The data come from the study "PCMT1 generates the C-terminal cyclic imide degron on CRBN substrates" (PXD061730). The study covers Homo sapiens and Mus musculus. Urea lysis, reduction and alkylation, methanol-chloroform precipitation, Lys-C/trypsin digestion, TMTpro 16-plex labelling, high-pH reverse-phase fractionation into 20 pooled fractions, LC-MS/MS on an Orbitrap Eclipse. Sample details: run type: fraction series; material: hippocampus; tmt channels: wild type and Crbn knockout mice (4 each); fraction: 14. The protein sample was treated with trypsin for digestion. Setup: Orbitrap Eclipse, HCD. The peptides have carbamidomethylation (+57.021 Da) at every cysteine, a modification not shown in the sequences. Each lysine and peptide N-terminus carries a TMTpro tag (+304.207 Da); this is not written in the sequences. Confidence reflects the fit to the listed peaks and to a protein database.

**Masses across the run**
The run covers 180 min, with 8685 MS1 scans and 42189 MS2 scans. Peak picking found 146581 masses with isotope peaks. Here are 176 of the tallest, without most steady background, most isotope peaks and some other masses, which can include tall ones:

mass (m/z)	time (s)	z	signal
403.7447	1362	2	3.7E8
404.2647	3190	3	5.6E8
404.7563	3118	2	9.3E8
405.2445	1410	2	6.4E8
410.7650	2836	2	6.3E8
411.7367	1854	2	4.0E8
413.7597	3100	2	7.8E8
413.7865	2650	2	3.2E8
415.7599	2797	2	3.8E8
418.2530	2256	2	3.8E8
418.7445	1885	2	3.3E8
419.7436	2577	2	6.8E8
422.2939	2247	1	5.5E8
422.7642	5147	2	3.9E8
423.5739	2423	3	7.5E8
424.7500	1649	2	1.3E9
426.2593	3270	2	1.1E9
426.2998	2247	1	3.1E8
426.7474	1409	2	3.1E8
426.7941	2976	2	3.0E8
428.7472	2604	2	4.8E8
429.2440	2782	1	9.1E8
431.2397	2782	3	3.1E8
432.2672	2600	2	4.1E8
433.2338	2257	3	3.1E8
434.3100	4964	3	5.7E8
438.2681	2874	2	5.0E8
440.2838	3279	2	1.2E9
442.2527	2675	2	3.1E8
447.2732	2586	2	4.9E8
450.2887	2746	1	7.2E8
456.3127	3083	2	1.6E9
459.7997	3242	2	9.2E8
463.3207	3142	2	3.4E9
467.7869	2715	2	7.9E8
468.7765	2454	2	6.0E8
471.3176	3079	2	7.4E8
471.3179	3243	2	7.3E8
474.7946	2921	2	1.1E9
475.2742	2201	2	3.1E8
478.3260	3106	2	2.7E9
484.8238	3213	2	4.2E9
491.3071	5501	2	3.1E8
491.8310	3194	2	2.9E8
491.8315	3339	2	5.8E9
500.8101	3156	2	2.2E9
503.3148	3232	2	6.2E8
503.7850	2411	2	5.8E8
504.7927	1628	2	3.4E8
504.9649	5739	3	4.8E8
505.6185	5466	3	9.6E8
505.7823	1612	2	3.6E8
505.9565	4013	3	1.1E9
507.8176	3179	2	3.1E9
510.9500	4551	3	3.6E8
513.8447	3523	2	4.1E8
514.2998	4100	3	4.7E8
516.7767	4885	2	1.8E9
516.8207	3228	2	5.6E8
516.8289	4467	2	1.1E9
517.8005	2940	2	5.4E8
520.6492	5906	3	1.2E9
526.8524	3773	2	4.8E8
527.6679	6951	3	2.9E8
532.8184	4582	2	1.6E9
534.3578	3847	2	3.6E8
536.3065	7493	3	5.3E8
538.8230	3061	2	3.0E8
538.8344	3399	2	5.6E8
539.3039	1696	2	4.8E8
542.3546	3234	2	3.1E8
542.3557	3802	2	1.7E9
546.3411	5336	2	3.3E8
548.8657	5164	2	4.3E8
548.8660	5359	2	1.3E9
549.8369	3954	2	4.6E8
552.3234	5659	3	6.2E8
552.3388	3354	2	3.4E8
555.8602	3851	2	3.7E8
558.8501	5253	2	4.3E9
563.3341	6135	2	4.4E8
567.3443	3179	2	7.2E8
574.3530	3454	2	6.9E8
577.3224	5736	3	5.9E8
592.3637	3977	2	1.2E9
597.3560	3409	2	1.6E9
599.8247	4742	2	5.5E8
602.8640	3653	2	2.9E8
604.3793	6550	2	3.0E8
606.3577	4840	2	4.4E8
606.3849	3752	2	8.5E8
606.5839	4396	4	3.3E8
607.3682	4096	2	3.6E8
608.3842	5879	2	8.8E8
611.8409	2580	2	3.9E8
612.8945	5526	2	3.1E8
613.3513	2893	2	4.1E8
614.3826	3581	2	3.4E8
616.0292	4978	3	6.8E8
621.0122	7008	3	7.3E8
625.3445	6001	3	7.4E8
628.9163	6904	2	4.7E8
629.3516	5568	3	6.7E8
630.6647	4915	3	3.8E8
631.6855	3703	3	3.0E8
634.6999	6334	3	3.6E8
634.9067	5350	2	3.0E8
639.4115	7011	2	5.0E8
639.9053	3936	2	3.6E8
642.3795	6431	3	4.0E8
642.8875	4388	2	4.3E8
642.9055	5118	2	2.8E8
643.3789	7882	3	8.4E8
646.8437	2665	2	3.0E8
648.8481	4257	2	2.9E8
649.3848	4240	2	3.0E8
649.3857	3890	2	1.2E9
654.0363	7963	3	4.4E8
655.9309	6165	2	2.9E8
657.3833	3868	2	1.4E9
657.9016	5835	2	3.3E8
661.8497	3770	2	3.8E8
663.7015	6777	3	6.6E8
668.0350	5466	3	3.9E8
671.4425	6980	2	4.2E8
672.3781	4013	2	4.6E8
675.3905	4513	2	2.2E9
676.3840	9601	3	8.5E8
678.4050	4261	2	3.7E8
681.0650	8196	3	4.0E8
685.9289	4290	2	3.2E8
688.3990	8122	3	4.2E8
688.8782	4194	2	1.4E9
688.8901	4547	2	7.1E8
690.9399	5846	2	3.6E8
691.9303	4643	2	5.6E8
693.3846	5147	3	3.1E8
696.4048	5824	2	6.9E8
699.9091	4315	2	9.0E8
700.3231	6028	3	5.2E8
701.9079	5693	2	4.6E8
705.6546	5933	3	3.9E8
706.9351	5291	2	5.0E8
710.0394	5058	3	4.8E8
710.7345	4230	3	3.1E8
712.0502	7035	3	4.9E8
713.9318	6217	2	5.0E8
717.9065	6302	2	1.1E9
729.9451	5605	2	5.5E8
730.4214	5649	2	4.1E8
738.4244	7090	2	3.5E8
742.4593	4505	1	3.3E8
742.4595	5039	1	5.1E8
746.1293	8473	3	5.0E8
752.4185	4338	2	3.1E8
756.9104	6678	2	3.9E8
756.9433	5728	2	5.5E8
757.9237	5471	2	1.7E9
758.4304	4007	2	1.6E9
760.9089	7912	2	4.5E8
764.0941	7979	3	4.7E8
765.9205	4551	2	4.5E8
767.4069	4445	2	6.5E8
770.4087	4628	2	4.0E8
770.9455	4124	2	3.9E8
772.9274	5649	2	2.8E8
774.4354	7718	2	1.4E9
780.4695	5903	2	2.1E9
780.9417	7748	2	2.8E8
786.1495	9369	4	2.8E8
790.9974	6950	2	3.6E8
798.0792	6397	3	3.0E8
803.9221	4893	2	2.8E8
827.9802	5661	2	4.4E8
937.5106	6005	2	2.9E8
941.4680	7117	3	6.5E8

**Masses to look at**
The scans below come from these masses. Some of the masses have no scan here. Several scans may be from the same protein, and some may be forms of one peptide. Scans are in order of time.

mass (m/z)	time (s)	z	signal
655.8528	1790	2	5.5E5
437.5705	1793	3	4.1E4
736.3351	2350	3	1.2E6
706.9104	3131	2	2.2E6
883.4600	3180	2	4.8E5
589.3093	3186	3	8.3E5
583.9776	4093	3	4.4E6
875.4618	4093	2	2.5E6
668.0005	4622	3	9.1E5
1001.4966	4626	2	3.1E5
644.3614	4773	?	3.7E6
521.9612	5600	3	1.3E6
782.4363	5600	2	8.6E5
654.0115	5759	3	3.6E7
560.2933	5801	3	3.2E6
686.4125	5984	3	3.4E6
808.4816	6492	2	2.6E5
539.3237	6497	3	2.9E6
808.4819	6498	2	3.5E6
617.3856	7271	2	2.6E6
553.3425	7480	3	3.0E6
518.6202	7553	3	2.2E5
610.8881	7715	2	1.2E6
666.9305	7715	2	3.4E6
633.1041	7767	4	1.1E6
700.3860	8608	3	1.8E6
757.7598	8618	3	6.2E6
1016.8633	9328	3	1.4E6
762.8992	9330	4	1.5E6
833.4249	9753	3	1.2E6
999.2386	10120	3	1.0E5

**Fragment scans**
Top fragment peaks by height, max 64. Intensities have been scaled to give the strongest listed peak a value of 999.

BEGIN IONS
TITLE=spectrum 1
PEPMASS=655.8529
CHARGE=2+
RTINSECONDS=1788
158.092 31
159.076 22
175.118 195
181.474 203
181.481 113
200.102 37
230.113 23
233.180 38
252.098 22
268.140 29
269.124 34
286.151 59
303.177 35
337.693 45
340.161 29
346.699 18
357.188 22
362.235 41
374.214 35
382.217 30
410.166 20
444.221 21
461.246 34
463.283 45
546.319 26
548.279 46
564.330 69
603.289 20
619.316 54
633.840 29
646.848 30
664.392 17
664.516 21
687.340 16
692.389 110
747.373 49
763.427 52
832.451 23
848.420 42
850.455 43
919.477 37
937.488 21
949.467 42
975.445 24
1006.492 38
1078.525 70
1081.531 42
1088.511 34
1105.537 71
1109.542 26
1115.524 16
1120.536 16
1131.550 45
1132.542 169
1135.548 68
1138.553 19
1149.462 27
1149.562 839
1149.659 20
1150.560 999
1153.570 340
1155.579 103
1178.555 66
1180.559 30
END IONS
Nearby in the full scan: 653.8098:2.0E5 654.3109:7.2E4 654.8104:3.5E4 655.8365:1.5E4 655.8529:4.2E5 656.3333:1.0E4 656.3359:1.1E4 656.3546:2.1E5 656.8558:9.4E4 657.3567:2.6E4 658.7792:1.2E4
Peak identities: y1 at 175.118; y2 at 303.177; y3 at 374.214; y4 at 461.246; y5 at 548.279; y6 at 619.316; y7 at 747.373; y8 at 848.420; y9 at 949.467; b1 at 362.235; b2 at 463.283; b3 at 564.330; b4 at 692.389; b5 at 763.427; b6 at 850.455; b7 at 937.488; y1-NH3 at 158.092; y2-NH3 at 286.151; y3-NH3 at 357.188; y4-NH3 at 444.221; b3-H2O at 546.319; b6-H2O at 832.451; b7-H2O at 919.477; a4 at 664.392; parent-H2O++ at 646.848
Best hit: GTTQASSAQR (99%)
Protein: TRIO and F-actin-binding protein (Triobp, Q99KW3)

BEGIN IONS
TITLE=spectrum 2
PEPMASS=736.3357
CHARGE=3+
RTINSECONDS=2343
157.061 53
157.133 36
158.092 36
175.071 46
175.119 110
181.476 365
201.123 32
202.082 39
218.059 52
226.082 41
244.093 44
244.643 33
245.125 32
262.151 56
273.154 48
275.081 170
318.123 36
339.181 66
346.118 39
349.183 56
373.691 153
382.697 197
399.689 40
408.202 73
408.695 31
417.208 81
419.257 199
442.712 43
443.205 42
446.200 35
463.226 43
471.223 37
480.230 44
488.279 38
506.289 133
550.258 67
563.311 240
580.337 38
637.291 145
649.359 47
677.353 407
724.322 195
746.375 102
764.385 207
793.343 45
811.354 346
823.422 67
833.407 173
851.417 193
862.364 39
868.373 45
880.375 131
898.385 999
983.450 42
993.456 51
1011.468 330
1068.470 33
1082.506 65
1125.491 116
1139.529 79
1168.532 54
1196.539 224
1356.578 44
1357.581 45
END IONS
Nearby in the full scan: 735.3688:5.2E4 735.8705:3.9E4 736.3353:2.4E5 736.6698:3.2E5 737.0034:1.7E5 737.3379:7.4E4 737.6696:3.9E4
Peak identities: y1 at 175.119; y2 at 262.151; y3 at 349.183; y4 at 463.226; y5 at 550.258; y6 at 637.291; y7 at 724.322; y8 at 811.354; y9 at 898.385; y11 at 1082.506; y12 at 1139.529; y14 at 1356.578; b1 at 419.257; b2 at 506.289; b3 at 563.311; b4 at 677.353; b5 at 764.385; b6 at 851.417; b8 at 1068.470; b9 at 1125.491; b10 at 1196.539; y1-NH3 at 158.092; y2-NH3 at 245.125; y4-NH3 at 446.200; y8-H2O at 793.343; y9-H2O at 880.375; b2-H2O at 488.279; b5-H2O at 746.375; b6-H2O at 833.407; a4 at 649.359; a6 at 823.422; a10 at 1168.532; internal SS-H2O at 157.061; internal SS at 175.071; internal IS at 201.123; internal NS at 202.082; internal CG at 218.059; internal CGG at 275.081; internal CGGA at 346.118; y14 13C at 1357.581
Best hit: NSGNSSCGGAISSSSSNSSR (99%)
Protein: Oxysterol-binding protein-related protein 11 (Osbpl11, Q8CI95)

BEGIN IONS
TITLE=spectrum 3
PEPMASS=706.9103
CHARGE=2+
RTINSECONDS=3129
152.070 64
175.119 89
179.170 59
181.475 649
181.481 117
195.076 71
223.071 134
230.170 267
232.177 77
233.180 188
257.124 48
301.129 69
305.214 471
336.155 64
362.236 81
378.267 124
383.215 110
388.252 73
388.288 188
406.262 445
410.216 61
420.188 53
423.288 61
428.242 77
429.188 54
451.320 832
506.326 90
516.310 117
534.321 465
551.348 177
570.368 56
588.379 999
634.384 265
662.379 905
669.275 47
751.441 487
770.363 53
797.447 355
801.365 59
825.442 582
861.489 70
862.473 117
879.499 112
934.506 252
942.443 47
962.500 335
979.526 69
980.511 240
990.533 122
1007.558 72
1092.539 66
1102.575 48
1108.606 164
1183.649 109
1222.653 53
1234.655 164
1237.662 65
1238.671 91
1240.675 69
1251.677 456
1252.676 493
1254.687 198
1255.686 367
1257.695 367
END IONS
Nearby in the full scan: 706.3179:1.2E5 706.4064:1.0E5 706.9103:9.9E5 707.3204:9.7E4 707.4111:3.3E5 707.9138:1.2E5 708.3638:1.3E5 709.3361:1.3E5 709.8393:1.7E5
Peak identities: y1 at 451.320; y2 at 588.379; y3 at 751.441; b1 at 362.236; b4 at 662.379; b5 at 825.442; b6 at 962.500; y2-H2O at 570.368; a4 at 634.384; a5 at 797.447; a6 at 934.506; internal TAY at 336.155; intact tag at 305.214
Best hit: GQTAYHK (75%); else something unlisted (25%)
Protein: Zinc finger MYM-type protein 6 (ZMYM6, O95789, Homo sapiens), if the peptide is right

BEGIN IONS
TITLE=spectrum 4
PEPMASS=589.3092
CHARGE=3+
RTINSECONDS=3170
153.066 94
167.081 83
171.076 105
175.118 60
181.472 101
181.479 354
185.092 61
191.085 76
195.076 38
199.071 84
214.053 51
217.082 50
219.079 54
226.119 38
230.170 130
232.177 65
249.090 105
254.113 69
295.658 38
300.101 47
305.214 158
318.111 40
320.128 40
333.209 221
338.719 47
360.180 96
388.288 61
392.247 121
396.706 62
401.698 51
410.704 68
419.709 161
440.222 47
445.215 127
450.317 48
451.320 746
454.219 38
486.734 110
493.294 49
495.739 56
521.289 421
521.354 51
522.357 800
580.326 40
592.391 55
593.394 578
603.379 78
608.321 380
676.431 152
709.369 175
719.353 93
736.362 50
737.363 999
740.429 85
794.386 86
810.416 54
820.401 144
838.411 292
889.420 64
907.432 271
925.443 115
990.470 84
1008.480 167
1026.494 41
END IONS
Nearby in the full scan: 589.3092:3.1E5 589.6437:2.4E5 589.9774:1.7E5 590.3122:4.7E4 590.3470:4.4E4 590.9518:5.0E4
Peak identities: y1 at 451.320; y2 at 522.357; y3 at 593.394; y4 at 740.429; b1 at 392.247; b2 at 521.289; b3 at 608.321; b4 at 737.363; b5 at 838.411; b6 at 925.443; b7 at 1026.494; y4-CH4SO at 676.431; b4-H2O at 719.353; b5-H2O at 820.401; b6-H2O at 907.432; b7-H2O at 1008.480; a2 at 493.294; a3 at 580.326; a4 at 709.369; a5 at 810.416; internal M[+15.9949]A-CO at 191.085; internal ES-H2O at 199.071; internal ES at 217.082; internal M[+15.9949]A at 219.079; internal TM[+15.9949] at 249.090; internal TM[+15.9949]A at 320.128; intact tag at 305.214
Best hit: SESETSTM[+15.9949]AAK (99%)
Protein: Protein ARK2N (Ark2n, Q8BH50)

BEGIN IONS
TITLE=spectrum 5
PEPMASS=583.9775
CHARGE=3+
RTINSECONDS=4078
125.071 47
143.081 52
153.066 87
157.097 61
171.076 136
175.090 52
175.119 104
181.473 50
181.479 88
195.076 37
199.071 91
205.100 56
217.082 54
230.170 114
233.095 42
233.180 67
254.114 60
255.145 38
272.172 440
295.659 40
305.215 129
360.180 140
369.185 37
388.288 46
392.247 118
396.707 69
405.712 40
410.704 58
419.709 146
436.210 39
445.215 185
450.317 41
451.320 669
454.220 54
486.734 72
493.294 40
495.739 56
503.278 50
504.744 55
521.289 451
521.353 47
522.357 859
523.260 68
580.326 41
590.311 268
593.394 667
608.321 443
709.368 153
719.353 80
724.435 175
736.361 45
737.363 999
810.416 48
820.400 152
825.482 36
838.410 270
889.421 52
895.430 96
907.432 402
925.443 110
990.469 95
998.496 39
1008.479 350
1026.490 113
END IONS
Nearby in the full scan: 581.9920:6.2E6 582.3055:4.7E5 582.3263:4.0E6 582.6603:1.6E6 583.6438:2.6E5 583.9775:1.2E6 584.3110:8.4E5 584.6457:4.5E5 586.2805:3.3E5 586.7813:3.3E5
Compared with scan 4, the neutral mass is about 16.00 Da lighter. The peaks in common include that scan's b3, b4, b5, b6, b7, y1, y2 and y3. Moved by the same mass: that scan's y4 to 724.435.
Peak identities: y1 at 451.320; y2 at 522.357; y3 at 593.394; y4 at 724.435; y5 at 825.482; b1 at 392.247; b2 at 521.289; b3 at 608.321; b4 at 737.363; b5 at 838.410; b6 at 925.443; b7 at 1026.490; b2-H2O at 503.278; b3-H2O at 590.311; b4-H2O at 719.353; b5-H2O at 820.400; b6-H2O at 907.432; b7-H2O at 1008.479; a2 at 493.294; a3 at 580.326; a4 at 709.368; a5 at 810.416; a7 at 998.496; internal AA at 143.081; internal ES-H2O at 199.071; internal TM-CO at 205.100; internal ES at 217.082; internal TM at 233.095; intact tag at 305.215
Best hit: SESETSTMAAK (99%)
Protein: Protein ARK2N (Ark2n, Q8BH50)

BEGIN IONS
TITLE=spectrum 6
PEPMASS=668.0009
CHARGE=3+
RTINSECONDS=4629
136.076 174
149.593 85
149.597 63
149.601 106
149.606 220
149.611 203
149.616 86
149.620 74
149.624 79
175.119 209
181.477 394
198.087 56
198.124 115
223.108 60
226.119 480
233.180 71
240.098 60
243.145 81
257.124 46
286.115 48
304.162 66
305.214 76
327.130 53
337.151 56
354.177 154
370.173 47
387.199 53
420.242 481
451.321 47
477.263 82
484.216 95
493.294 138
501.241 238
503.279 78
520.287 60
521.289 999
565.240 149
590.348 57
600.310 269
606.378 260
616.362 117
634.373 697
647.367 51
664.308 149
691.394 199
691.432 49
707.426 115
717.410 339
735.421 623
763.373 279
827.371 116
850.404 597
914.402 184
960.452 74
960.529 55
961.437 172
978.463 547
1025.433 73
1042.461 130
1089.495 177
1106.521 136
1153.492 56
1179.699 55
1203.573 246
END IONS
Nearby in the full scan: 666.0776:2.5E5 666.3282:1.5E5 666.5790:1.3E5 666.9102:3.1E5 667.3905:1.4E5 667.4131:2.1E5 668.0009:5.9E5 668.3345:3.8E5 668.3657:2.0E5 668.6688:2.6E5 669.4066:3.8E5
Peak identities: y1 at 175.119; y2 at 304.162; y4 at 565.240; y5 at 664.308; y6 at 827.371; y7 at 914.402; y8 at 1042.461; b1 at 420.242; b2 at 521.289; b3 at 634.373; b4 at 735.421; b6 at 960.529; y3-CH4SO at 387.199; y4-CH4SO at 501.241; y5-CH4SO at 600.310; y6-CH4SO at 763.373; y7-CH4SO at 850.404; y8-CH4SO at 978.463; y8-NH3 at 1025.433; y9-CH4SO at 1106.521; y9-NH3 at 1153.492; y10-CH4SO at 1203.573; b2-H2O at 503.279; b3-H2O at 616.362; b4-H2O at 717.410; a2 at 493.294; a3 at 606.378; a4 at 707.426; internal PQ-CO at 198.124; internal PQ at 226.119; internal QQ at 257.124; internal PQQ at 354.177; immonium Y at 136.076; intact tag at 305.214
Best hit: DTITPQQSYVNM[+15.9949]ER (99%)
Protein: Protein PALS2 (Pals2, Q9JLB0)

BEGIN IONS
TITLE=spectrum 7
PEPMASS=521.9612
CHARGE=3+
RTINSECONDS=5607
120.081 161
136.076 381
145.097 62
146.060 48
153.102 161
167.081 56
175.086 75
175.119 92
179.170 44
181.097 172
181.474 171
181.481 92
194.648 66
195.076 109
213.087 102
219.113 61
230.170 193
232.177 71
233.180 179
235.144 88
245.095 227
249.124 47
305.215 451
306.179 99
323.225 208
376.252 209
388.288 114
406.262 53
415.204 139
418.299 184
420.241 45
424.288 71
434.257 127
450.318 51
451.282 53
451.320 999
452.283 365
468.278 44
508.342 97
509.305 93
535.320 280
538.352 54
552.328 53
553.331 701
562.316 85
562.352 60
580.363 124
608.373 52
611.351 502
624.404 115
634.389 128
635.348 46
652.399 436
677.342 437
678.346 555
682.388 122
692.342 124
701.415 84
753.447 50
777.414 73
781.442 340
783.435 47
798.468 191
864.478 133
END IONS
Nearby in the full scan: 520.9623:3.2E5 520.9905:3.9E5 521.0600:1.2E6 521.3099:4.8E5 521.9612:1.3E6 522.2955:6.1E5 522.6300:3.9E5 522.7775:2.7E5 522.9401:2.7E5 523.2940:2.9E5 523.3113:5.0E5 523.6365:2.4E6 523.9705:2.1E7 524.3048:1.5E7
Peak identities: y1 at 451.320; y2 at 611.351; y2++ at 306.179; y3 at 682.388; y4 at 783.435; b1 at 452.283; b2 at 553.331; b3 at 652.399; b4 at 781.442; b2-H2O at 535.320; b3-H2O at 634.389; b5-H2O at 864.478; a1 at 424.288; a3 at 624.404; a4 at 753.447; immonium F at 120.081; intact tag at 305.215
Best hit: FTVETACK (99%)
Protein: DNA topoisomerase 2-beta (Top2b, Q64511)

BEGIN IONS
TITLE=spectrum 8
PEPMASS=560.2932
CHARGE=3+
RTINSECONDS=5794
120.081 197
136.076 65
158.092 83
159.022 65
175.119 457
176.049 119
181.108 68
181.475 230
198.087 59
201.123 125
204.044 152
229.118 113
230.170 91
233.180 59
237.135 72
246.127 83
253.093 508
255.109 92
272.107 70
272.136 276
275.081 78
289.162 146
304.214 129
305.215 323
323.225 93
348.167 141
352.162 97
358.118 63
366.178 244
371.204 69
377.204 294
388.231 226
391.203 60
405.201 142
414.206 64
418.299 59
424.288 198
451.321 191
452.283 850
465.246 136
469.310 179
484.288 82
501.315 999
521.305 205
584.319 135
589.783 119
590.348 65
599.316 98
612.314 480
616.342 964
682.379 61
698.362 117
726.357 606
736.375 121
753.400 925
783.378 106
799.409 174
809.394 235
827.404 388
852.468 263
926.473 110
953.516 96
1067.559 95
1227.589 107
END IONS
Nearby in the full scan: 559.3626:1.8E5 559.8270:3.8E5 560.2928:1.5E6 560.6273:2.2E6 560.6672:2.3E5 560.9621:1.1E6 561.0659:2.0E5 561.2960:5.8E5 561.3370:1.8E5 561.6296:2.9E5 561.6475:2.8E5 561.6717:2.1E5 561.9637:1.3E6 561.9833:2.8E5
Peak identities: y1 at 175.119; y2 at 289.162; y3 at 388.231; y4 at 501.315; y5 at 616.342; y6 at 753.400; y6++ at 377.204; y7 at 852.468; y8 at 953.516; y9 at 1067.559; y10 at 1227.589; b1 at 452.283; b2 at 612.314; b3 at 726.357; b4 at 827.404; b5 at 926.473; b7++ at 589.783; y1-NH3 at 158.092; y2-NH3 at 272.136; y3-NH3 at 371.204; y4-NH3 at 484.288; y5-NH3 at 599.316; y6-NH3 at 736.375; b4-H2O at 809.394; a1 at 424.288; a2 at 584.319; a3 at 698.362; a4 at 799.409; internal TV at 201.123; internal DI at 229.118; internal VH at 237.135; internal HD at 253.093; internal CN at 275.081; internal VHD at 352.162; internal HDI at 366.178; internal VHDI at 465.246; immonium F at 120.081; intact tag at 305.215
Best hit: FCNTVHDIVNR (99%)
Protein: Cleavage and polyadenylation specificity factor subunit 3 (Cpsf3, Q9QXK7)

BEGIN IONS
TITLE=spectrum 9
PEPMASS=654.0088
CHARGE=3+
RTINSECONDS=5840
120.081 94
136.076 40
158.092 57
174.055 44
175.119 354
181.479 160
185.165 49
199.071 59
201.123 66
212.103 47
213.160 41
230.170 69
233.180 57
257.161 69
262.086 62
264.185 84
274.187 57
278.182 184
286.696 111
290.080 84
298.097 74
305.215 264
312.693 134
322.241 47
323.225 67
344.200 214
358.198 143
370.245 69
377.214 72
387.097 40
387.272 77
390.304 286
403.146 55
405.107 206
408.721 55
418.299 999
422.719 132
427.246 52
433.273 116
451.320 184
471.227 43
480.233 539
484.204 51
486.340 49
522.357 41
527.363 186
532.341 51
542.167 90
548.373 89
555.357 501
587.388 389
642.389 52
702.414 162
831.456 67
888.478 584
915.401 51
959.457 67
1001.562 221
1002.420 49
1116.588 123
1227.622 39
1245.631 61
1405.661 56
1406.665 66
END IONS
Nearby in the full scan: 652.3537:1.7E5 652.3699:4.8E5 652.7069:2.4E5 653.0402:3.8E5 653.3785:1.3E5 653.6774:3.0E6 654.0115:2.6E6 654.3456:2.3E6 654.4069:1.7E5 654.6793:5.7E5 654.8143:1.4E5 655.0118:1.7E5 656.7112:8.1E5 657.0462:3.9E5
Peak identities: y1 at 175.119; y2 at 274.187; y3 at 387.272; y4 at 486.340; y5 at 587.388; y6 at 702.414; y7 at 831.456; y8 at 888.478; y9 at 1001.562; y10 at 1116.588; y11 at 1245.631; y12 at 1405.661; b1 at 418.299; b2 at 555.357; b2++ at 278.182; b3++ at 358.198; b4++ at 422.719; b5 at 959.457; b5++ at 480.233; y1-NH3 at 158.092; y2-NH3 at 257.161; y3-NH3 at 370.245; y11-H2O at 1227.622; b5-H2O++ at 471.227; a1 at 390.304; a2 at 527.363; internal VL-CO at 185.165; internal TV at 201.123; internal VL at 213.160; internal CE-CO at 262.086; internal CE at 290.080; internal HC at 298.097; internal CED-H2O at 387.097; internal GEDT at 403.146; internal CED at 405.107; internal HCED at 542.167; intact tag at 305.215; y12 13C at 1406.665
Best hit: LHCEDIGEDTVLVR (99%)
Protein: TBC1 domain family member 9 (Tbc1d9, Q3UYK3)

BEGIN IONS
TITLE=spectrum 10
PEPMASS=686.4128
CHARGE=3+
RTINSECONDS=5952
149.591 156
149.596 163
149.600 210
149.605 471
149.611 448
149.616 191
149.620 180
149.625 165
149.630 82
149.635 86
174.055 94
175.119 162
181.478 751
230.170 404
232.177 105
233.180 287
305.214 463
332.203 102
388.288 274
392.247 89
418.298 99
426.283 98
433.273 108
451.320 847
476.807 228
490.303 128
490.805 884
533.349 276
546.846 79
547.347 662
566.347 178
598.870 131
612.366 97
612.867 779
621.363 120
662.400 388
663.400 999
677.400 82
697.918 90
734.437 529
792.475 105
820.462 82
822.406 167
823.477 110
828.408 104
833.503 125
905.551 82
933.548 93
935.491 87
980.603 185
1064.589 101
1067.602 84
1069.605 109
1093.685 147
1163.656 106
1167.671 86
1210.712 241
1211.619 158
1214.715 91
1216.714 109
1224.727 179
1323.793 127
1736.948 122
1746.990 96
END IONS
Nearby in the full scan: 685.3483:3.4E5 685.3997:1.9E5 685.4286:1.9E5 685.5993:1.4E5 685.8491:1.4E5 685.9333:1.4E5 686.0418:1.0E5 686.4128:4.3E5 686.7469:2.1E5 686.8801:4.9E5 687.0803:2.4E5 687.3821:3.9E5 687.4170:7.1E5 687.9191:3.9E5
Peak identities: y1 at 451.320; y2 at 566.347; y3 at 663.400; y3++ at 332.203; y4 at 734.437; y5 at 833.503; b2++ at 426.283; b3 at 980.603; b3++ at 490.805; b4 at 1093.685; b4++ at 547.347; b5 at 1224.727; b5++ at 612.867; b6 at 1323.793; b6++ at 662.400; b7++ at 697.918; intact tag at 305.214
Best hit: KNEIMVAPDK (99%)
Protein: Dynein light chain roadblock-type 1 (Dynlrb1, P62627)

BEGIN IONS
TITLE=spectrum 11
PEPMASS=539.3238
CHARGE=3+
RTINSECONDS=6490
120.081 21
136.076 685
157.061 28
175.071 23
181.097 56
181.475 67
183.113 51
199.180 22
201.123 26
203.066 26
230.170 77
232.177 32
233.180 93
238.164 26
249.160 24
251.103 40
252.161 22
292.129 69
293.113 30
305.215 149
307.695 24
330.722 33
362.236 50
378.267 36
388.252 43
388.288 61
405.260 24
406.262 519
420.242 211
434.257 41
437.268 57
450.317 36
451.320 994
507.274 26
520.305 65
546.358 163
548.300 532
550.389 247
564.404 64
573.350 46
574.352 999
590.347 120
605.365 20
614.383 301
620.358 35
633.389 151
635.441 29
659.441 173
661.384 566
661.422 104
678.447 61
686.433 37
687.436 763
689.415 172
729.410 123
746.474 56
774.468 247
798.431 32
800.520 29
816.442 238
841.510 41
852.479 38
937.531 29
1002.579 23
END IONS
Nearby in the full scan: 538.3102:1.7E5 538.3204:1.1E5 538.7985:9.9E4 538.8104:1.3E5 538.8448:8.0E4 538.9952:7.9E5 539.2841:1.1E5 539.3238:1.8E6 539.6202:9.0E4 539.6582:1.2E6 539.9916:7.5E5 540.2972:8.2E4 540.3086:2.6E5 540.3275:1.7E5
Peak identities: y1 at 451.320; y2 at 614.383; y2++ at 307.695; y3 at 729.410; y4 at 816.442; b1 at 406.262; b3 at 574.352; b4 at 687.436; b5 at 800.520; b7 at 1002.579; y4-H2O at 798.431; a1 at 378.267; a3 at 546.358; a4 at 659.441; internal SD-CO at 175.071; internal IS-H2O at 183.113; internal IS at 201.123; internal SD at 203.066; immonium Y at 136.076; intact tag at 305.215
Best hit: TPALISDYK (99%)
Protein: DNA topoisomerase 2-beta (Top2b, Q64511)

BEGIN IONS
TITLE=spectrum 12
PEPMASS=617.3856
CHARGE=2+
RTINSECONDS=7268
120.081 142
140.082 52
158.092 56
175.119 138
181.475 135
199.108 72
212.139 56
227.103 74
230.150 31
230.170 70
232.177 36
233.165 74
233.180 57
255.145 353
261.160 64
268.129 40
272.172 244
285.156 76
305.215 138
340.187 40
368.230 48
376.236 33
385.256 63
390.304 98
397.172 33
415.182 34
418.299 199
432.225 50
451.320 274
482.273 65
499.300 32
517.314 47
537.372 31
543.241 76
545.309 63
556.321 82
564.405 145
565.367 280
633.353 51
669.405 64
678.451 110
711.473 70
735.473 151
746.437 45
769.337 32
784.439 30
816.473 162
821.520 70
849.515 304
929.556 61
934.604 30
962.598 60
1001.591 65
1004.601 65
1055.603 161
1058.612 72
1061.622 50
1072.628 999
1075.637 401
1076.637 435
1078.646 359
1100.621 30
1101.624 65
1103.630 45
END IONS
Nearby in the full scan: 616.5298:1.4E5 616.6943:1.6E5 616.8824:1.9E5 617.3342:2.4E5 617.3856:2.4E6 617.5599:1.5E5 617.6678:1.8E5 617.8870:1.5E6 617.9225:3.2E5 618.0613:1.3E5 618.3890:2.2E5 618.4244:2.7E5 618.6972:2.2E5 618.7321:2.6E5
Peak identities: y1 at 175.119; y2 at 272.172; y3 at 385.256; y4 at 499.300; y5 at 556.321; y6 at 669.405; y7 at 816.473; b1 at 418.299; b2 at 565.367; b3 at 678.451; b4 at 735.473; b5 at 849.515; b6 at 962.598; y1-NH3 at 158.092; y2-NH3 at 255.145; y3-NH3 at 368.230; y4-NH3 at 482.273; a1 at 390.304; a2 at 537.372; a5 at 821.520; a6 at 934.604; internal IGN at 285.156; internal FIGN at 432.225; immonium F at 120.081; intact tag at 305.215
Best hit: LFIGNLPR (99%)
Protein: RNA-binding protein 4B (Rbm4b, Q8VE92) (or a close relative)

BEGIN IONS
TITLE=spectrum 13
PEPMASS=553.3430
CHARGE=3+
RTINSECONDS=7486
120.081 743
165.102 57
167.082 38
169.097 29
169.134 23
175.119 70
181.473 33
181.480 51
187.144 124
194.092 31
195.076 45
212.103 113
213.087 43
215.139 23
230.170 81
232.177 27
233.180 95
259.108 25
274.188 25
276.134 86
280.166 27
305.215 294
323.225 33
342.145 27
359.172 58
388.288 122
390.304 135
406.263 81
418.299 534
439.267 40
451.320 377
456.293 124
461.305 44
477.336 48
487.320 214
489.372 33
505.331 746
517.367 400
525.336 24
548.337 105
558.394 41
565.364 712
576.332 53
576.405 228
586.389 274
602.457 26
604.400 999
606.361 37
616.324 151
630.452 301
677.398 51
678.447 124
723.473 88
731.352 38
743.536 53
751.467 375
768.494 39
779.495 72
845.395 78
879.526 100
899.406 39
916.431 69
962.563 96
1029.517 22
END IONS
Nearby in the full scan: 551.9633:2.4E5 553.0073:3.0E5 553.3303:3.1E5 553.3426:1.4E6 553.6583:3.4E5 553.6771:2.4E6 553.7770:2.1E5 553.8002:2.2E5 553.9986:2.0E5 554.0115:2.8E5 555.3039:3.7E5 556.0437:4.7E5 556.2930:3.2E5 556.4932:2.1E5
Peak identities: y1 at 451.320; y2 at 565.364; y3 at 678.447; y4 at 779.495; b1 at 418.299; b2 at 505.331; b3 at 604.400; b4 at 751.467; b5 at 879.526; y2-NH3 at 548.337; b2-H2O at 487.320; b3-H2O at 586.389; b6-H2O at 962.563; a1 at 390.304; a2 at 477.336; a3 at 576.405; a4 at 723.473; internal TI-CO at 187.144; internal TI at 215.139; internal FQ at 276.134; immonium F at 120.081; intact tag at 305.215
Best hit: LSVFQTINK (99%)
Protein: Monocarboxylate transporter 1 (Slc16a1, P53986)

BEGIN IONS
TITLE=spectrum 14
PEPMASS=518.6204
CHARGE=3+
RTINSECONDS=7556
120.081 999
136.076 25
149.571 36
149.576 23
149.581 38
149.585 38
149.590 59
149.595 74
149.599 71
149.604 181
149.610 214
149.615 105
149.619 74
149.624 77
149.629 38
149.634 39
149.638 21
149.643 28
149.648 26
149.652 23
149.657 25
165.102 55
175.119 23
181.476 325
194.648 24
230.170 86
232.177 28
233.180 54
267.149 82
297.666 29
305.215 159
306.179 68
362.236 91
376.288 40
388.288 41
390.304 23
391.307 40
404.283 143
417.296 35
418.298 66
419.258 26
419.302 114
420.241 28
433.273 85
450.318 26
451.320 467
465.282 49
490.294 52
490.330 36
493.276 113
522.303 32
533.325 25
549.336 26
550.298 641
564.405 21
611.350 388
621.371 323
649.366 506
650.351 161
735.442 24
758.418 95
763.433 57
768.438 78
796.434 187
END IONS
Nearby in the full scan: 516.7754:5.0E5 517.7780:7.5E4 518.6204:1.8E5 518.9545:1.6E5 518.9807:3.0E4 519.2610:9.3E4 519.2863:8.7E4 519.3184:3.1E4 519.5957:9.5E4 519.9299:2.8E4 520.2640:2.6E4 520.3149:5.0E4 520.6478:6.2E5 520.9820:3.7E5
Peak identities: y1 at 451.320; y2 at 611.350; y2++ at 306.179; y3 at 758.418; b1 at 362.236; b2 at 493.276; b3 at 550.298; b4 at 649.366; b5 at 796.434; y2-NH3++ at 297.666; a2 at 465.282; a3 at 522.303; a4 at 621.371; a5 at 768.438; immonium F at 120.081; intact tag at 305.215
Best hit: GMGVFFCK (99%)
Protein: Vacuolar protein sorting 13D (Vps13d, B1ART2)

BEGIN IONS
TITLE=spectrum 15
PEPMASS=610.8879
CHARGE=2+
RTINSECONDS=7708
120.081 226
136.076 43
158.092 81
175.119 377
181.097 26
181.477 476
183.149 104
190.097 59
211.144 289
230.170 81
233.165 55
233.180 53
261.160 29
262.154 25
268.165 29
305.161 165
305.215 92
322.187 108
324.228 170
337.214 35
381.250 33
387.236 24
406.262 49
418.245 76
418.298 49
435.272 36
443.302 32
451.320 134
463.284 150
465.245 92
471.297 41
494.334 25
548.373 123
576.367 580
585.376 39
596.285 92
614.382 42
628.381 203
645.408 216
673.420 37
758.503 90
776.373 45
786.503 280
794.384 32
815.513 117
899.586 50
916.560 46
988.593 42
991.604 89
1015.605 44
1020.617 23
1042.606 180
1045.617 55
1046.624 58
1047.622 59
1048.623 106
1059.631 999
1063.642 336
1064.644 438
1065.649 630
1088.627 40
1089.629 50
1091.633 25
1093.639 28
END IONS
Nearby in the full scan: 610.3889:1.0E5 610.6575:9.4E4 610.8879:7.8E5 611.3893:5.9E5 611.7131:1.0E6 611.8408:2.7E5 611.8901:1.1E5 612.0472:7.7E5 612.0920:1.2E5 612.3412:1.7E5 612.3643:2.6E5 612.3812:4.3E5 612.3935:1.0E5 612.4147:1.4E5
Peak identities: y1 at 175.119; y2 at 322.187; y3 at 435.272; y5 at 645.408; y7 at 815.513; b1 at 406.262; b2 at 463.284; b3 at 576.367; b4 at 673.420; b5 at 786.503; b6 at 899.586; y1-NH3 at 158.092; y2-NH3 at 305.161; y3-NH3 at 418.245; y5-NH3 at 628.381; a3 at 548.373; internal GLP at 268.165; internal LPL at 324.228; internal GLPL at 381.250; internal PLIF at 471.297; immonium F at 120.081; intact tag at 305.215
Best hit: TGLPLIFR (99%)
Protein: Vacuolar protein sorting 13D (Vps13d, B1ART2)

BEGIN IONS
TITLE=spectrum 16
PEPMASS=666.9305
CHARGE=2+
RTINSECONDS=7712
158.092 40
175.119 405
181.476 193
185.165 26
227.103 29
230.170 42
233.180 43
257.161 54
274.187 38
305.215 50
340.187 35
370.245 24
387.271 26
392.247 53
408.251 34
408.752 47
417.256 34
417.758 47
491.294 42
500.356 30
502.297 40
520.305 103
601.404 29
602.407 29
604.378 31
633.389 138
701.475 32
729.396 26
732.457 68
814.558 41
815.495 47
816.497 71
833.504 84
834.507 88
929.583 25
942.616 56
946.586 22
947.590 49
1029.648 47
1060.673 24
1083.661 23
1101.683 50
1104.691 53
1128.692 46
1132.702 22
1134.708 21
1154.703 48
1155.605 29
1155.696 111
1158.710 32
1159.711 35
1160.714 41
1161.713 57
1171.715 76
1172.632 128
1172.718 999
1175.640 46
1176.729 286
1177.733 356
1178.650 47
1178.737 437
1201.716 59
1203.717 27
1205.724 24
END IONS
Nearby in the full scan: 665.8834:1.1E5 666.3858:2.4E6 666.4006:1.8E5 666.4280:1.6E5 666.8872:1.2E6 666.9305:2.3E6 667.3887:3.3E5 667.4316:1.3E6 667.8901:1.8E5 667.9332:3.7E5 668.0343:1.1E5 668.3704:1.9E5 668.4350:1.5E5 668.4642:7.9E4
Peak identities: y1 at 175.119; y2 at 274.187; y3 at 387.271; y4 at 500.356; y5 at 601.404; b1 at 392.247; b2 at 520.305; b3 at 633.389; b4 at 732.457; b5 at 833.504; b6 at 946.586; y1-NH3 at 158.092; y2-NH3 at 257.161; y3-NH3 at 370.245; b2-H2O at 502.297; b5-H2O at 815.495; intact tag at 305.215; b5 13C at 834.507
Best hit: SQLVTLLVR (99%)
Protein: H(+)/Cl(-) exchange transporter 6 (Clcn6, O35454)

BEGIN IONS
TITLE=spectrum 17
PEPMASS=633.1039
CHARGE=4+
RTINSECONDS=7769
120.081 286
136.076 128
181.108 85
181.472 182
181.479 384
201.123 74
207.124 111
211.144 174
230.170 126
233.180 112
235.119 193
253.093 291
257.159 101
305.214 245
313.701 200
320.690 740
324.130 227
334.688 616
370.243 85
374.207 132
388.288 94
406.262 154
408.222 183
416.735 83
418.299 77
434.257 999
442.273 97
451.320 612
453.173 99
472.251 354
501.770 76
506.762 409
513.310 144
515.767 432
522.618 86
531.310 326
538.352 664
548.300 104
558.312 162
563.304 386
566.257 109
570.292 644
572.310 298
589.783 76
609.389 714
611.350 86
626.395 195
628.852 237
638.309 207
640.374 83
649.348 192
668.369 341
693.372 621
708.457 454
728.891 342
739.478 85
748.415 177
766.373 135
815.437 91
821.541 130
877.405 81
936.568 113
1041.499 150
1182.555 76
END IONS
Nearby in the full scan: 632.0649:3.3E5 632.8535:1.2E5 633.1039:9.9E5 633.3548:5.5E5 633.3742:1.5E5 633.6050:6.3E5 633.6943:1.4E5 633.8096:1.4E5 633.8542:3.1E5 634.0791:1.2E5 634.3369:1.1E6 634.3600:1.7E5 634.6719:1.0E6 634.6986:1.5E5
Peak identities: y1 at 451.320; y2 at 538.352; y3 at 609.389; y4 at 708.457; y5 at 821.541; y6 at 936.568; b1 at 434.257; b2 at 531.310; b3 at 668.369; b3++ at 334.688; b4 at 815.437; b4++ at 408.222; b5++ at 472.251; b6++ at 515.767; b7++ at 572.310; b8++ at 628.852; b9++ at 693.372; b10++ at 728.891; b12+++ at 570.292; b6-H2O++ at 506.762; b7-H2O++ at 563.304; a1 at 406.262; a3 at 640.374; internal SL at 201.123; internal PH-CO at 207.124; internal PH at 235.119; internal HD at 253.093; internal AHD at 324.130; internal EAHD at 453.173; immonium F at 120.081; intact tag at 305.214
Best hit: EPHFQSLLEAHDIVASK (99%)
Protein: Protein PALS2 (Pals2, Q9JLB0)

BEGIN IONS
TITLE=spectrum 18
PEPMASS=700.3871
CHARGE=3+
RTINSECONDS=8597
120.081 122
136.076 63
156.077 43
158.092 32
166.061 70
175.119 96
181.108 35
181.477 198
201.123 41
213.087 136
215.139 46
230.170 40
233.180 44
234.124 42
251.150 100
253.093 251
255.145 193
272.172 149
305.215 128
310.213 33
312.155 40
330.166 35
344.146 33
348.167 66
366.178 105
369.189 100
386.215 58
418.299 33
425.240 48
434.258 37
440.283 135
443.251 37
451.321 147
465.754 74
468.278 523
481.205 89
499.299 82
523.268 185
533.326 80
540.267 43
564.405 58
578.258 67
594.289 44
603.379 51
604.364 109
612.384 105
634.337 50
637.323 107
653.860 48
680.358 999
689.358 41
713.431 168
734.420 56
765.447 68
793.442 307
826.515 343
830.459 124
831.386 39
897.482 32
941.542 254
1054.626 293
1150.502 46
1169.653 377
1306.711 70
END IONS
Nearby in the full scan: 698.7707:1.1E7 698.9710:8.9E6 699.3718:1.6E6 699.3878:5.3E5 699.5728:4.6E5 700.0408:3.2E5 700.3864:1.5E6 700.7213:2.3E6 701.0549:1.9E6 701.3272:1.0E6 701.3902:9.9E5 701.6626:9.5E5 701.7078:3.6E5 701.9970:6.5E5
Peak identities: y1 at 175.119; y2 at 272.172; y3 at 386.215; y4 at 499.299; y5 at 612.384; y6 at 713.431; y7 at 826.515; y8 at 941.542; y9 at 1054.626; y10 at 1169.653; y11 at 1306.711; y11++ at 653.860; b1 at 468.278; b3 at 680.358; b4 at 793.442; b5++ at 465.754; b6++ at 523.268; b8++ at 637.323; y1-NH3 at 158.092; y2-NH3 at 255.145; y3-NH3 at 369.189; a1 at 440.283; a4 at 765.447; internal PD at 213.087; internal LT at 215.139; internal IH at 251.150; internal HD at 253.093; internal DLT-H2O at 312.155; internal DLT at 330.166; internal DLD at 344.146; internal DIH at 366.178; internal LDLT at 443.251; internal DIHD at 481.205; internal PDIHD at 578.258; immonium Y at 136.076; intact tag at 305.215
Best hit: YPDIHDLDLTLLNPR (99%)
Protein: H(+)/Cl(-) exchange transporter 6 (Clcn6, O35454)

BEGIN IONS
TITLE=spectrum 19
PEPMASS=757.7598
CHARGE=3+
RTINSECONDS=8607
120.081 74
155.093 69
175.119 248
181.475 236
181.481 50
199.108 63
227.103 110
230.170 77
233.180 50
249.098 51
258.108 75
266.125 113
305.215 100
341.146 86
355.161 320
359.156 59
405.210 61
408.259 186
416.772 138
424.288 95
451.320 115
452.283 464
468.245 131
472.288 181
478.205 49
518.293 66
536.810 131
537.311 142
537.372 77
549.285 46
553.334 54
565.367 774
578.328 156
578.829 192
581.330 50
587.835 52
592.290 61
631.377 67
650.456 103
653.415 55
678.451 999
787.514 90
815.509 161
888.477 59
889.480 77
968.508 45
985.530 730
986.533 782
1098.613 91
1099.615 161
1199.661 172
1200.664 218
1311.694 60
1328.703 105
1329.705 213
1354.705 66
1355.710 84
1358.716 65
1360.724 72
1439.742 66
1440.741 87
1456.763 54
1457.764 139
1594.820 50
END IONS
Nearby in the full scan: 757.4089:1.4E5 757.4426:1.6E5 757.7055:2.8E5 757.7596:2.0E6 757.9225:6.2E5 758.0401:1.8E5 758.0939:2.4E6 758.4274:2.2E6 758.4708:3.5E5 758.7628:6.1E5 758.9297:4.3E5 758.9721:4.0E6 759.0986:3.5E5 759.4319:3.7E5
Peak identities: y1 at 175.119; y3 at 405.210; y4 at 518.293; y5 at 631.377; y7 at 888.477; y8 at 985.530; y9 at 1098.613; y10 at 1199.661; y11 at 1328.703; y12 at 1456.763; b1 at 452.283; b2 at 565.367; b3 at 678.451; b4 at 815.509; b4++ at 408.259; b5++ at 472.288; b6++ at 536.810; y8-NH3 at 968.508; y12-NH3 at 1439.742; b7-H2O++ at 578.328; a1 at 424.288; a2 at 537.372; a3 at 650.456; a4 at 787.514; internal PE-CO at 199.108; internal PE at 227.103; internal QE at 258.108; internal HQ at 266.125; internal QET-H2O at 341.146; internal PEQ at 355.161; internal QET at 359.156; internal LPEQ at 468.245; internal PEQLL at 581.330; immonium F at 120.081; intact tag at 305.215; b6++ 13C at 537.311; b7-H2O++ 13C at 578.829; y8 13C at 986.533; y10 13C at 1200.664; y12-NH3 13C at 1440.741
Best hit: FLLHQETLPEQLLTER (99%)
Protein: Nuclear pore complex protein Nup133 (Nup133, Q8R0G9)

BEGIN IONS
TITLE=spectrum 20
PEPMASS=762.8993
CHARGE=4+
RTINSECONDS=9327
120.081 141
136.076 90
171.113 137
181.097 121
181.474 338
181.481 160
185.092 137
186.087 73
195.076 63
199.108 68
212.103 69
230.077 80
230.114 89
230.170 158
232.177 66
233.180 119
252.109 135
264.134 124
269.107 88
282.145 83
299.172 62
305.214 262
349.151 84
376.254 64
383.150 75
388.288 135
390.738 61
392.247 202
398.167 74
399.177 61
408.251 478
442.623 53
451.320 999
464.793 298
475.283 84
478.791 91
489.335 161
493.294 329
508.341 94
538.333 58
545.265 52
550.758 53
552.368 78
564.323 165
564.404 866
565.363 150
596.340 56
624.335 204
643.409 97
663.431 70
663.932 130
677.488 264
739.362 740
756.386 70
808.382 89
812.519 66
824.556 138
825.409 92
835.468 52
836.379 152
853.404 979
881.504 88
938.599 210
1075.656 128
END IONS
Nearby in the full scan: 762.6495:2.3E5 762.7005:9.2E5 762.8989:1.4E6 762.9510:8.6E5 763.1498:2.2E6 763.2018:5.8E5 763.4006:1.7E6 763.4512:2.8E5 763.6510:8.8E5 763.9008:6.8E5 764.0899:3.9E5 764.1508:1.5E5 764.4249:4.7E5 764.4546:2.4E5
Peak identities: y1 at 451.320; y2 at 564.404; y3 at 677.488; y4 at 824.556; y5 at 938.599; y6 at 1075.656; y6++ at 538.333; b1 at 392.247; b2 at 493.294; b3 at 624.335; b4 at 739.362; b5 at 853.404; b2-H2O at 475.283; b5-NH3 at 836.379; a3 at 596.340; a5 at 825.409; internal PT-CO at 171.113; internal PT-H2O at 181.097; internal AN at 186.087; internal PT at 199.108; internal NP at 212.103; internal DN at 230.077; internal TQ at 230.114; internal HN at 252.109; internal MH at 269.107; internal ANL at 299.172; internal YAN at 349.151; internal MHN at 383.150; internal HNF at 399.177; immonium F at 120.081; immonium Y at 136.076; intact tag at 305.214
Best hit: STMDNPTTTQYANLMHNFILK (99%)
Protein: Dynein light chain roadblock-type 1 (Dynlrb1, P62627)

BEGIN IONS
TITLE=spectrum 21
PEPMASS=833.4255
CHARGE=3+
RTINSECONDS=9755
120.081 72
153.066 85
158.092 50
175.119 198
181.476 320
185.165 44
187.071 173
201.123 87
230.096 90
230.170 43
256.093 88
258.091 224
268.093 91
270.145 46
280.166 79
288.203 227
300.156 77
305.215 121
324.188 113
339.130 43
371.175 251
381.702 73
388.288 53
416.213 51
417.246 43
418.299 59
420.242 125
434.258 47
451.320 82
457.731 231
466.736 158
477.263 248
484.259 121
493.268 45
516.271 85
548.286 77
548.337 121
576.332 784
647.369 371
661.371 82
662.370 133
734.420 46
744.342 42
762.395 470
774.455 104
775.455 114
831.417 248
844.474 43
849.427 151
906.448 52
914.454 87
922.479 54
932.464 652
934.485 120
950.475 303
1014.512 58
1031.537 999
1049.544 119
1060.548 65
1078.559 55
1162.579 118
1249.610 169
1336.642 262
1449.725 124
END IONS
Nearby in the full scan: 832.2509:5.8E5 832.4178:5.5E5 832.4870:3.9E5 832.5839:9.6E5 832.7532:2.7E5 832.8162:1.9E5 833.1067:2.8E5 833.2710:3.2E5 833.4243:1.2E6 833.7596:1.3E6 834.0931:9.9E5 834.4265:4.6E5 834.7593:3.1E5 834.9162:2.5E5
Peak identities: y1 at 175.119; y2 at 288.203; y3 at 417.246; y4 at 548.286; y5 at 661.371; y6 at 774.455; y7 at 934.485; y8 at 1031.537; y8++ at 516.271; y9 at 1162.579; y10 at 1249.610; y11 at 1336.642; y12 at 1449.725; b1 at 420.242; b2 at 477.263; b3 at 576.332; b4 at 647.369; b5 at 762.395; b6 at 849.427; b7 at 950.475; b8 at 1049.544; y1-NH3 at 158.092; y8-NH3 at 1014.512; b6-H2O at 831.417; b7-H2O at 932.464; a3 at 548.337; a7 at 922.479; internal AD at 187.071; internal TV at 201.123; internal PC-CO at 230.096; internal PC at 258.091; internal PCL at 371.175; internal PCLL at 484.259; internal PCLLME at 744.342; intact tag at 305.215
Best hit: DGVADSTVISSMPCLLMELR (50%); else DGVADSTVLSSMPCLLMELR (50%)
The sequence fits with Ile and with Leu.
Protein: Protein ARK2N (Ark2n, Q8BH50)

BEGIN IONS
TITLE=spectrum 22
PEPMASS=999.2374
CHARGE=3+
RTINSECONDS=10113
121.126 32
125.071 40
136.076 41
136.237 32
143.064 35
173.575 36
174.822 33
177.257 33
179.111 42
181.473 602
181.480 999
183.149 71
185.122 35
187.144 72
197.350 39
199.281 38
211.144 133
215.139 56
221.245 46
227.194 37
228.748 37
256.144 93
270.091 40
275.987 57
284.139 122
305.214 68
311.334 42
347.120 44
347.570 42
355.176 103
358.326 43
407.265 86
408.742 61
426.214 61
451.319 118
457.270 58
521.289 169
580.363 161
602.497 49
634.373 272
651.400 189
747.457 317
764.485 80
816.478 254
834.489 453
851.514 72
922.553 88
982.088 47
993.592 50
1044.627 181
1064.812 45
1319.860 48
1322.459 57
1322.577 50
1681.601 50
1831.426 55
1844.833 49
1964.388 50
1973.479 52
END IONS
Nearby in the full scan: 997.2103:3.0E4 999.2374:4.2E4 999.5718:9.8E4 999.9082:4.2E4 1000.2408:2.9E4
Peak identities: y1 at 451.319; y2 at 580.363; y3 at 651.400; y4 at 764.485; y5 at 851.514; y6 at 922.553; y7 at 993.592; b2 at 521.289; b3 at 634.373; b4 at 747.457; b5 at 834.489; b7 at 1044.627; b5-H2O at 816.478; internal PWA at 355.176; internal PWAA at 426.214; immonium Y at 136.076; intact tag at 305.214
Best hit: SELLSPLLTLGQYPWAASLAEK (99%)
Protein: Nuclear pore complex protein Nup133 (Nup133, Q8R0G9)

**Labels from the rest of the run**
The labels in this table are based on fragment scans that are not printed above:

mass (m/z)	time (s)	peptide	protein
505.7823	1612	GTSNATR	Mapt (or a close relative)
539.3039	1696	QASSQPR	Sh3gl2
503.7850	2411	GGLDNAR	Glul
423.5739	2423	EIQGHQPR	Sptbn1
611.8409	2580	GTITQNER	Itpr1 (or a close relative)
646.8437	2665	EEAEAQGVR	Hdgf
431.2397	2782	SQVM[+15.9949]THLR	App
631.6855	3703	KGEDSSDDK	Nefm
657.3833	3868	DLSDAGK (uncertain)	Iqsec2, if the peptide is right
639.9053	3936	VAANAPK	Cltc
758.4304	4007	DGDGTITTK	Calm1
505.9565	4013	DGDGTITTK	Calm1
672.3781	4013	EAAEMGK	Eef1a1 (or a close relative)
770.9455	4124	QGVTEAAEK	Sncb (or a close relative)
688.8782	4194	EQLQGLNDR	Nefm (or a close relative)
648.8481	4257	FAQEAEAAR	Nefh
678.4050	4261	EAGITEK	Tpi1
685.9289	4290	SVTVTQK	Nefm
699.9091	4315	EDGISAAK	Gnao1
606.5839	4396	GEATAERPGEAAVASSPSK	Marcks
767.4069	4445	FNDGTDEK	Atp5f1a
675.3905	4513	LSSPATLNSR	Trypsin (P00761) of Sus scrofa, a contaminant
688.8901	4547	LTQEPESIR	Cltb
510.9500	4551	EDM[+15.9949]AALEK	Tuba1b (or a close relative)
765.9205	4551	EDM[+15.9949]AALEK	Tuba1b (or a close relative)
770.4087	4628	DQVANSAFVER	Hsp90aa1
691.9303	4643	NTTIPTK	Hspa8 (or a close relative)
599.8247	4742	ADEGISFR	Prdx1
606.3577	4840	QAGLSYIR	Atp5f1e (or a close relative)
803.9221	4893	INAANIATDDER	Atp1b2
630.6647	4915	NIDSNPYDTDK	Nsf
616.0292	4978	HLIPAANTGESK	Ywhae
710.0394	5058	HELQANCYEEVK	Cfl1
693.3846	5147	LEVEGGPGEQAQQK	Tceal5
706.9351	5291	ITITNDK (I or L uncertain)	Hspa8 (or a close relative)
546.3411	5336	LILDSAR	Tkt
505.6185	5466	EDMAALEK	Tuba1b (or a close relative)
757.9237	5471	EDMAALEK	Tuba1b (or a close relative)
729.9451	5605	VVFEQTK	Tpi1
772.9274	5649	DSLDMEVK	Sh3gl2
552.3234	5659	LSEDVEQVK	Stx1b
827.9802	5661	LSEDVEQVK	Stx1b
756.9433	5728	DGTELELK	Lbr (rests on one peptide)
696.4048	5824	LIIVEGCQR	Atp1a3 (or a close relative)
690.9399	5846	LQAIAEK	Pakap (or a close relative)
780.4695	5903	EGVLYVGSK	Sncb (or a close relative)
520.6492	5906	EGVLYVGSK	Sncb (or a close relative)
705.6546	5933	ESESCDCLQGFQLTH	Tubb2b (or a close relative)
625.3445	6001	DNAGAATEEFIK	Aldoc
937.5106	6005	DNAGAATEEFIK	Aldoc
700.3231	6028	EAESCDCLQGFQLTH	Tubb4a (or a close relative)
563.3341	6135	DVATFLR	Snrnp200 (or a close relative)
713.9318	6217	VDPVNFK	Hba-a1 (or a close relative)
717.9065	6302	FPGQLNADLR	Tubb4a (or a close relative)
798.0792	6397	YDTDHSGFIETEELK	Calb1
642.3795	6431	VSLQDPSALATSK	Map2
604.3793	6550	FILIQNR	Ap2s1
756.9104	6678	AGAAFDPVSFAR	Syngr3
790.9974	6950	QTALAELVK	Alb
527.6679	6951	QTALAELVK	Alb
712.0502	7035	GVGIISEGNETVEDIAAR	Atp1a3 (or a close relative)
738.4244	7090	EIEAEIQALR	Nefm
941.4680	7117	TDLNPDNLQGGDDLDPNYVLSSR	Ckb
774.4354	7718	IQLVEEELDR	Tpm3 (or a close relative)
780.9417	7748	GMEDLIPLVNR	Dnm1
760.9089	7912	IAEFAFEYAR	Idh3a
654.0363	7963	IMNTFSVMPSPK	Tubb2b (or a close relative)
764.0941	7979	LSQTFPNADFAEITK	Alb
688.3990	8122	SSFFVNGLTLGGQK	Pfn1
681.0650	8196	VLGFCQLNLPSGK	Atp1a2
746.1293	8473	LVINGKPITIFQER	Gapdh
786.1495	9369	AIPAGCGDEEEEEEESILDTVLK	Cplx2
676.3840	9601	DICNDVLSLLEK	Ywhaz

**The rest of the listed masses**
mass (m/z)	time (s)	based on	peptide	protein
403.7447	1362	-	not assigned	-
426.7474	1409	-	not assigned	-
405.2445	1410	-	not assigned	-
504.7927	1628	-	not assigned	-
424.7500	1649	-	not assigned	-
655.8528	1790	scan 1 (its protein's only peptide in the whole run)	GTTQASSAQR	Triobp (rests on one peptide)
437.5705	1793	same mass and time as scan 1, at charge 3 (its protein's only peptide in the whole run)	GTTQASSAQR	Triobp (rests on one peptide)
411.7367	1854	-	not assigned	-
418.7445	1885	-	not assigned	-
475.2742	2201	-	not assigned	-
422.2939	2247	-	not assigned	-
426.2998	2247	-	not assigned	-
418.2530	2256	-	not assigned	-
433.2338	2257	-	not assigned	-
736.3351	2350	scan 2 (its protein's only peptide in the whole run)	NSGNSSCGGAISSSSSNSSR	Osbpl11 (rests on one peptide)
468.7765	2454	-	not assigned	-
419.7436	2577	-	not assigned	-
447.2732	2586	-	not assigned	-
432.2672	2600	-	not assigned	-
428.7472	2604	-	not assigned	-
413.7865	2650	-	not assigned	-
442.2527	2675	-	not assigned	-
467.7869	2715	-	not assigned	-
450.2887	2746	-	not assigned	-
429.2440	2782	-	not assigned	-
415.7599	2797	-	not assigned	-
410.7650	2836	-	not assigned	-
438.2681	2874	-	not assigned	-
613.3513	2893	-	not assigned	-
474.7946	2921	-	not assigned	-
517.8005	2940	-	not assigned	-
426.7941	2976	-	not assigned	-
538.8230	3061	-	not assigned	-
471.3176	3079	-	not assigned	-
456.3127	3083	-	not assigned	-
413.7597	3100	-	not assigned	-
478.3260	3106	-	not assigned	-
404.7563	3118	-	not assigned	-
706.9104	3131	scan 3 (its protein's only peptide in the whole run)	GQTAYHK (uncertain)	ZMYM6, if the peptide is right (rests on one peptide)
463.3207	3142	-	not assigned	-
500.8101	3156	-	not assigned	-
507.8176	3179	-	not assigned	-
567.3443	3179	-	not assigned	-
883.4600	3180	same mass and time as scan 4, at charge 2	SESETSTM[+15.9949]AAK	Ark2n
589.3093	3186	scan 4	SESETSTM[+15.9949]AAK	Ark2n
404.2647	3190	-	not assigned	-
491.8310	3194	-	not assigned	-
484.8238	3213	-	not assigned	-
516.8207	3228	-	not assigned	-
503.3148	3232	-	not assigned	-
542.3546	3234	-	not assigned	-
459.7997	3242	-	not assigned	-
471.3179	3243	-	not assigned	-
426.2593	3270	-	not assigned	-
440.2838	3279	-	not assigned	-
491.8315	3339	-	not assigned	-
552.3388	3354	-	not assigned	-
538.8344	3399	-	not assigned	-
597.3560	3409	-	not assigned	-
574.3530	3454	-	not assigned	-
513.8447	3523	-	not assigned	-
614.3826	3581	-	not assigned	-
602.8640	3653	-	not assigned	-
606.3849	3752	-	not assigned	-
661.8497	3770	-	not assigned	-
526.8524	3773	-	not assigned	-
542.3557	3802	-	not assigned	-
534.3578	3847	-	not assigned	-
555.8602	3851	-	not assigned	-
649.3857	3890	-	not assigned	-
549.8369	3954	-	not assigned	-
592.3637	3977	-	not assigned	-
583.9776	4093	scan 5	SESETSTMAAK	Ark2n
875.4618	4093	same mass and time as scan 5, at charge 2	SESETSTMAAK	Ark2n
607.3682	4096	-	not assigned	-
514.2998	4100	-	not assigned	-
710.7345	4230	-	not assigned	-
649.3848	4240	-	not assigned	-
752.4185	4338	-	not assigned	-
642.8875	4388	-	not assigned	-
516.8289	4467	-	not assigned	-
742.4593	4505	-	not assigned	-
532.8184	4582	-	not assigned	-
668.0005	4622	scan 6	DTITPQQSYVNM[+15.9949]ER	Pals2
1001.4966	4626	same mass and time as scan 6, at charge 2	DTITPQQSYVNM[+15.9949]ER	Pals2
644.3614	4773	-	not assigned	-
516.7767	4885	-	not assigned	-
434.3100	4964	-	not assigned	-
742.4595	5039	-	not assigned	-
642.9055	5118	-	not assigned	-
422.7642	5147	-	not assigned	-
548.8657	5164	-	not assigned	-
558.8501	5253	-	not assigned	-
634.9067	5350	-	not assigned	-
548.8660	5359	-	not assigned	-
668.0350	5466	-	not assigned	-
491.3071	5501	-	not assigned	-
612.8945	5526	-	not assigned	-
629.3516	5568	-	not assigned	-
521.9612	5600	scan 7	FTVETACK	Top2b
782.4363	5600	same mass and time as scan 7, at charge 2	FTVETACK	Top2b
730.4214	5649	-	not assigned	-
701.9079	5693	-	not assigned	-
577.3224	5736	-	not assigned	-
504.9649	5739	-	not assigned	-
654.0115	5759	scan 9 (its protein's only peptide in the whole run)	LHCEDIGEDTVLVR	Tbc1d9 (rests on one peptide)
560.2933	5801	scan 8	FCNTVHDIVNR	Cpsf3
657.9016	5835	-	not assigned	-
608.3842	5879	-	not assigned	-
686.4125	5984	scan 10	KNEIMVAPDK	Dynlrb1
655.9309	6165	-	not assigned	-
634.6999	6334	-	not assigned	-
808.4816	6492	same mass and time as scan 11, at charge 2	TPALISDYK	Top2b
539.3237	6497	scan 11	TPALISDYK	Top2b
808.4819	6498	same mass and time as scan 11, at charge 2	TPALISDYK	Top2b
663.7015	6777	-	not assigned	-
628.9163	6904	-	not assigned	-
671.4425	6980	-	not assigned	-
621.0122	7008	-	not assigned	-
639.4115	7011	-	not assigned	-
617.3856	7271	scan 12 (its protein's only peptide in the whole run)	LFIGNLPR	Rbm4b (or a close relative) (rests on one peptide)
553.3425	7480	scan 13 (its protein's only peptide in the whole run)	LSVFQTINK	Slc16a1 (rests on one peptide)
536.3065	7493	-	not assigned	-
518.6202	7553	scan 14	GMGVFFCK	Vps13d
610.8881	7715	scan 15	TGLPLIFR	Vps13d
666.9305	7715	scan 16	SQLVTLLVR	Clcn6
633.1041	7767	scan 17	EPHFQSLLEAHDIVASK	Pals2
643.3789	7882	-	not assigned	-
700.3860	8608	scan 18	YPDIHDLDLTLLNPR	Clcn6
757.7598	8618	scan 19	FLLHQETLPEQLLTER	Nup133
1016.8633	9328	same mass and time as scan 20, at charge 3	STMDNPTTTQYANLMHNFILK	Dynlrb1
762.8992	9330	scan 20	STMDNPTTTQYANLMHNFILK	Dynlrb1
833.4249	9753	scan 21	DGVADSTVISSMPCLLMELR (I or L uncertain)	Ark2n
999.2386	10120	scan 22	SELLSPLLTLGQYPWAASLAEK	Nup133

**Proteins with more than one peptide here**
- Scans 4, 5 and 21: 2 peptides of Protein ARK2N (Ark2n, Q8BH50). These scans cover residues 44-63 and 145-155 of its 245 residues.
- Scans 6 and 17: 2 peptides of Protein PALS2 (Pals2, Q9JLB0). These scans cover residues 86-102 and 210-223 of its 553 residues.
- Scans 7 and 11: 2 peptides of DNA topoisomerase 2-beta (Top2b, Q64511). These scans cover residues 186-193 and 959-967 of its 1612 residues.
- Scans 10 and 20: 2 peptides of Dynein light chain roadblock-type 1 (Dynlrb1, P62627). These scans cover residues 32-52 and 75-84 of its 96 residues.
- Scans 14 and 15: 2 peptides of Vacuolar protein sorting 13D (Vps13d, B1ART2). These scans cover residues 3105-3112 and 3291-3298 of its 4390 residues.
- Scans 16 and 18: 2 peptides of H(+)/Cl(-) exchange transporter 6 (Clcn6, O35454). These scans cover residues 749-757 and 785-799 of its 870 residues.
- Scans 19 and 22: 2 peptides of Nuclear pore complex protein Nup133 (Nup133, Q8R0G9). These scans cover residues 843-864 and 1000-1015 of its 1155 residues.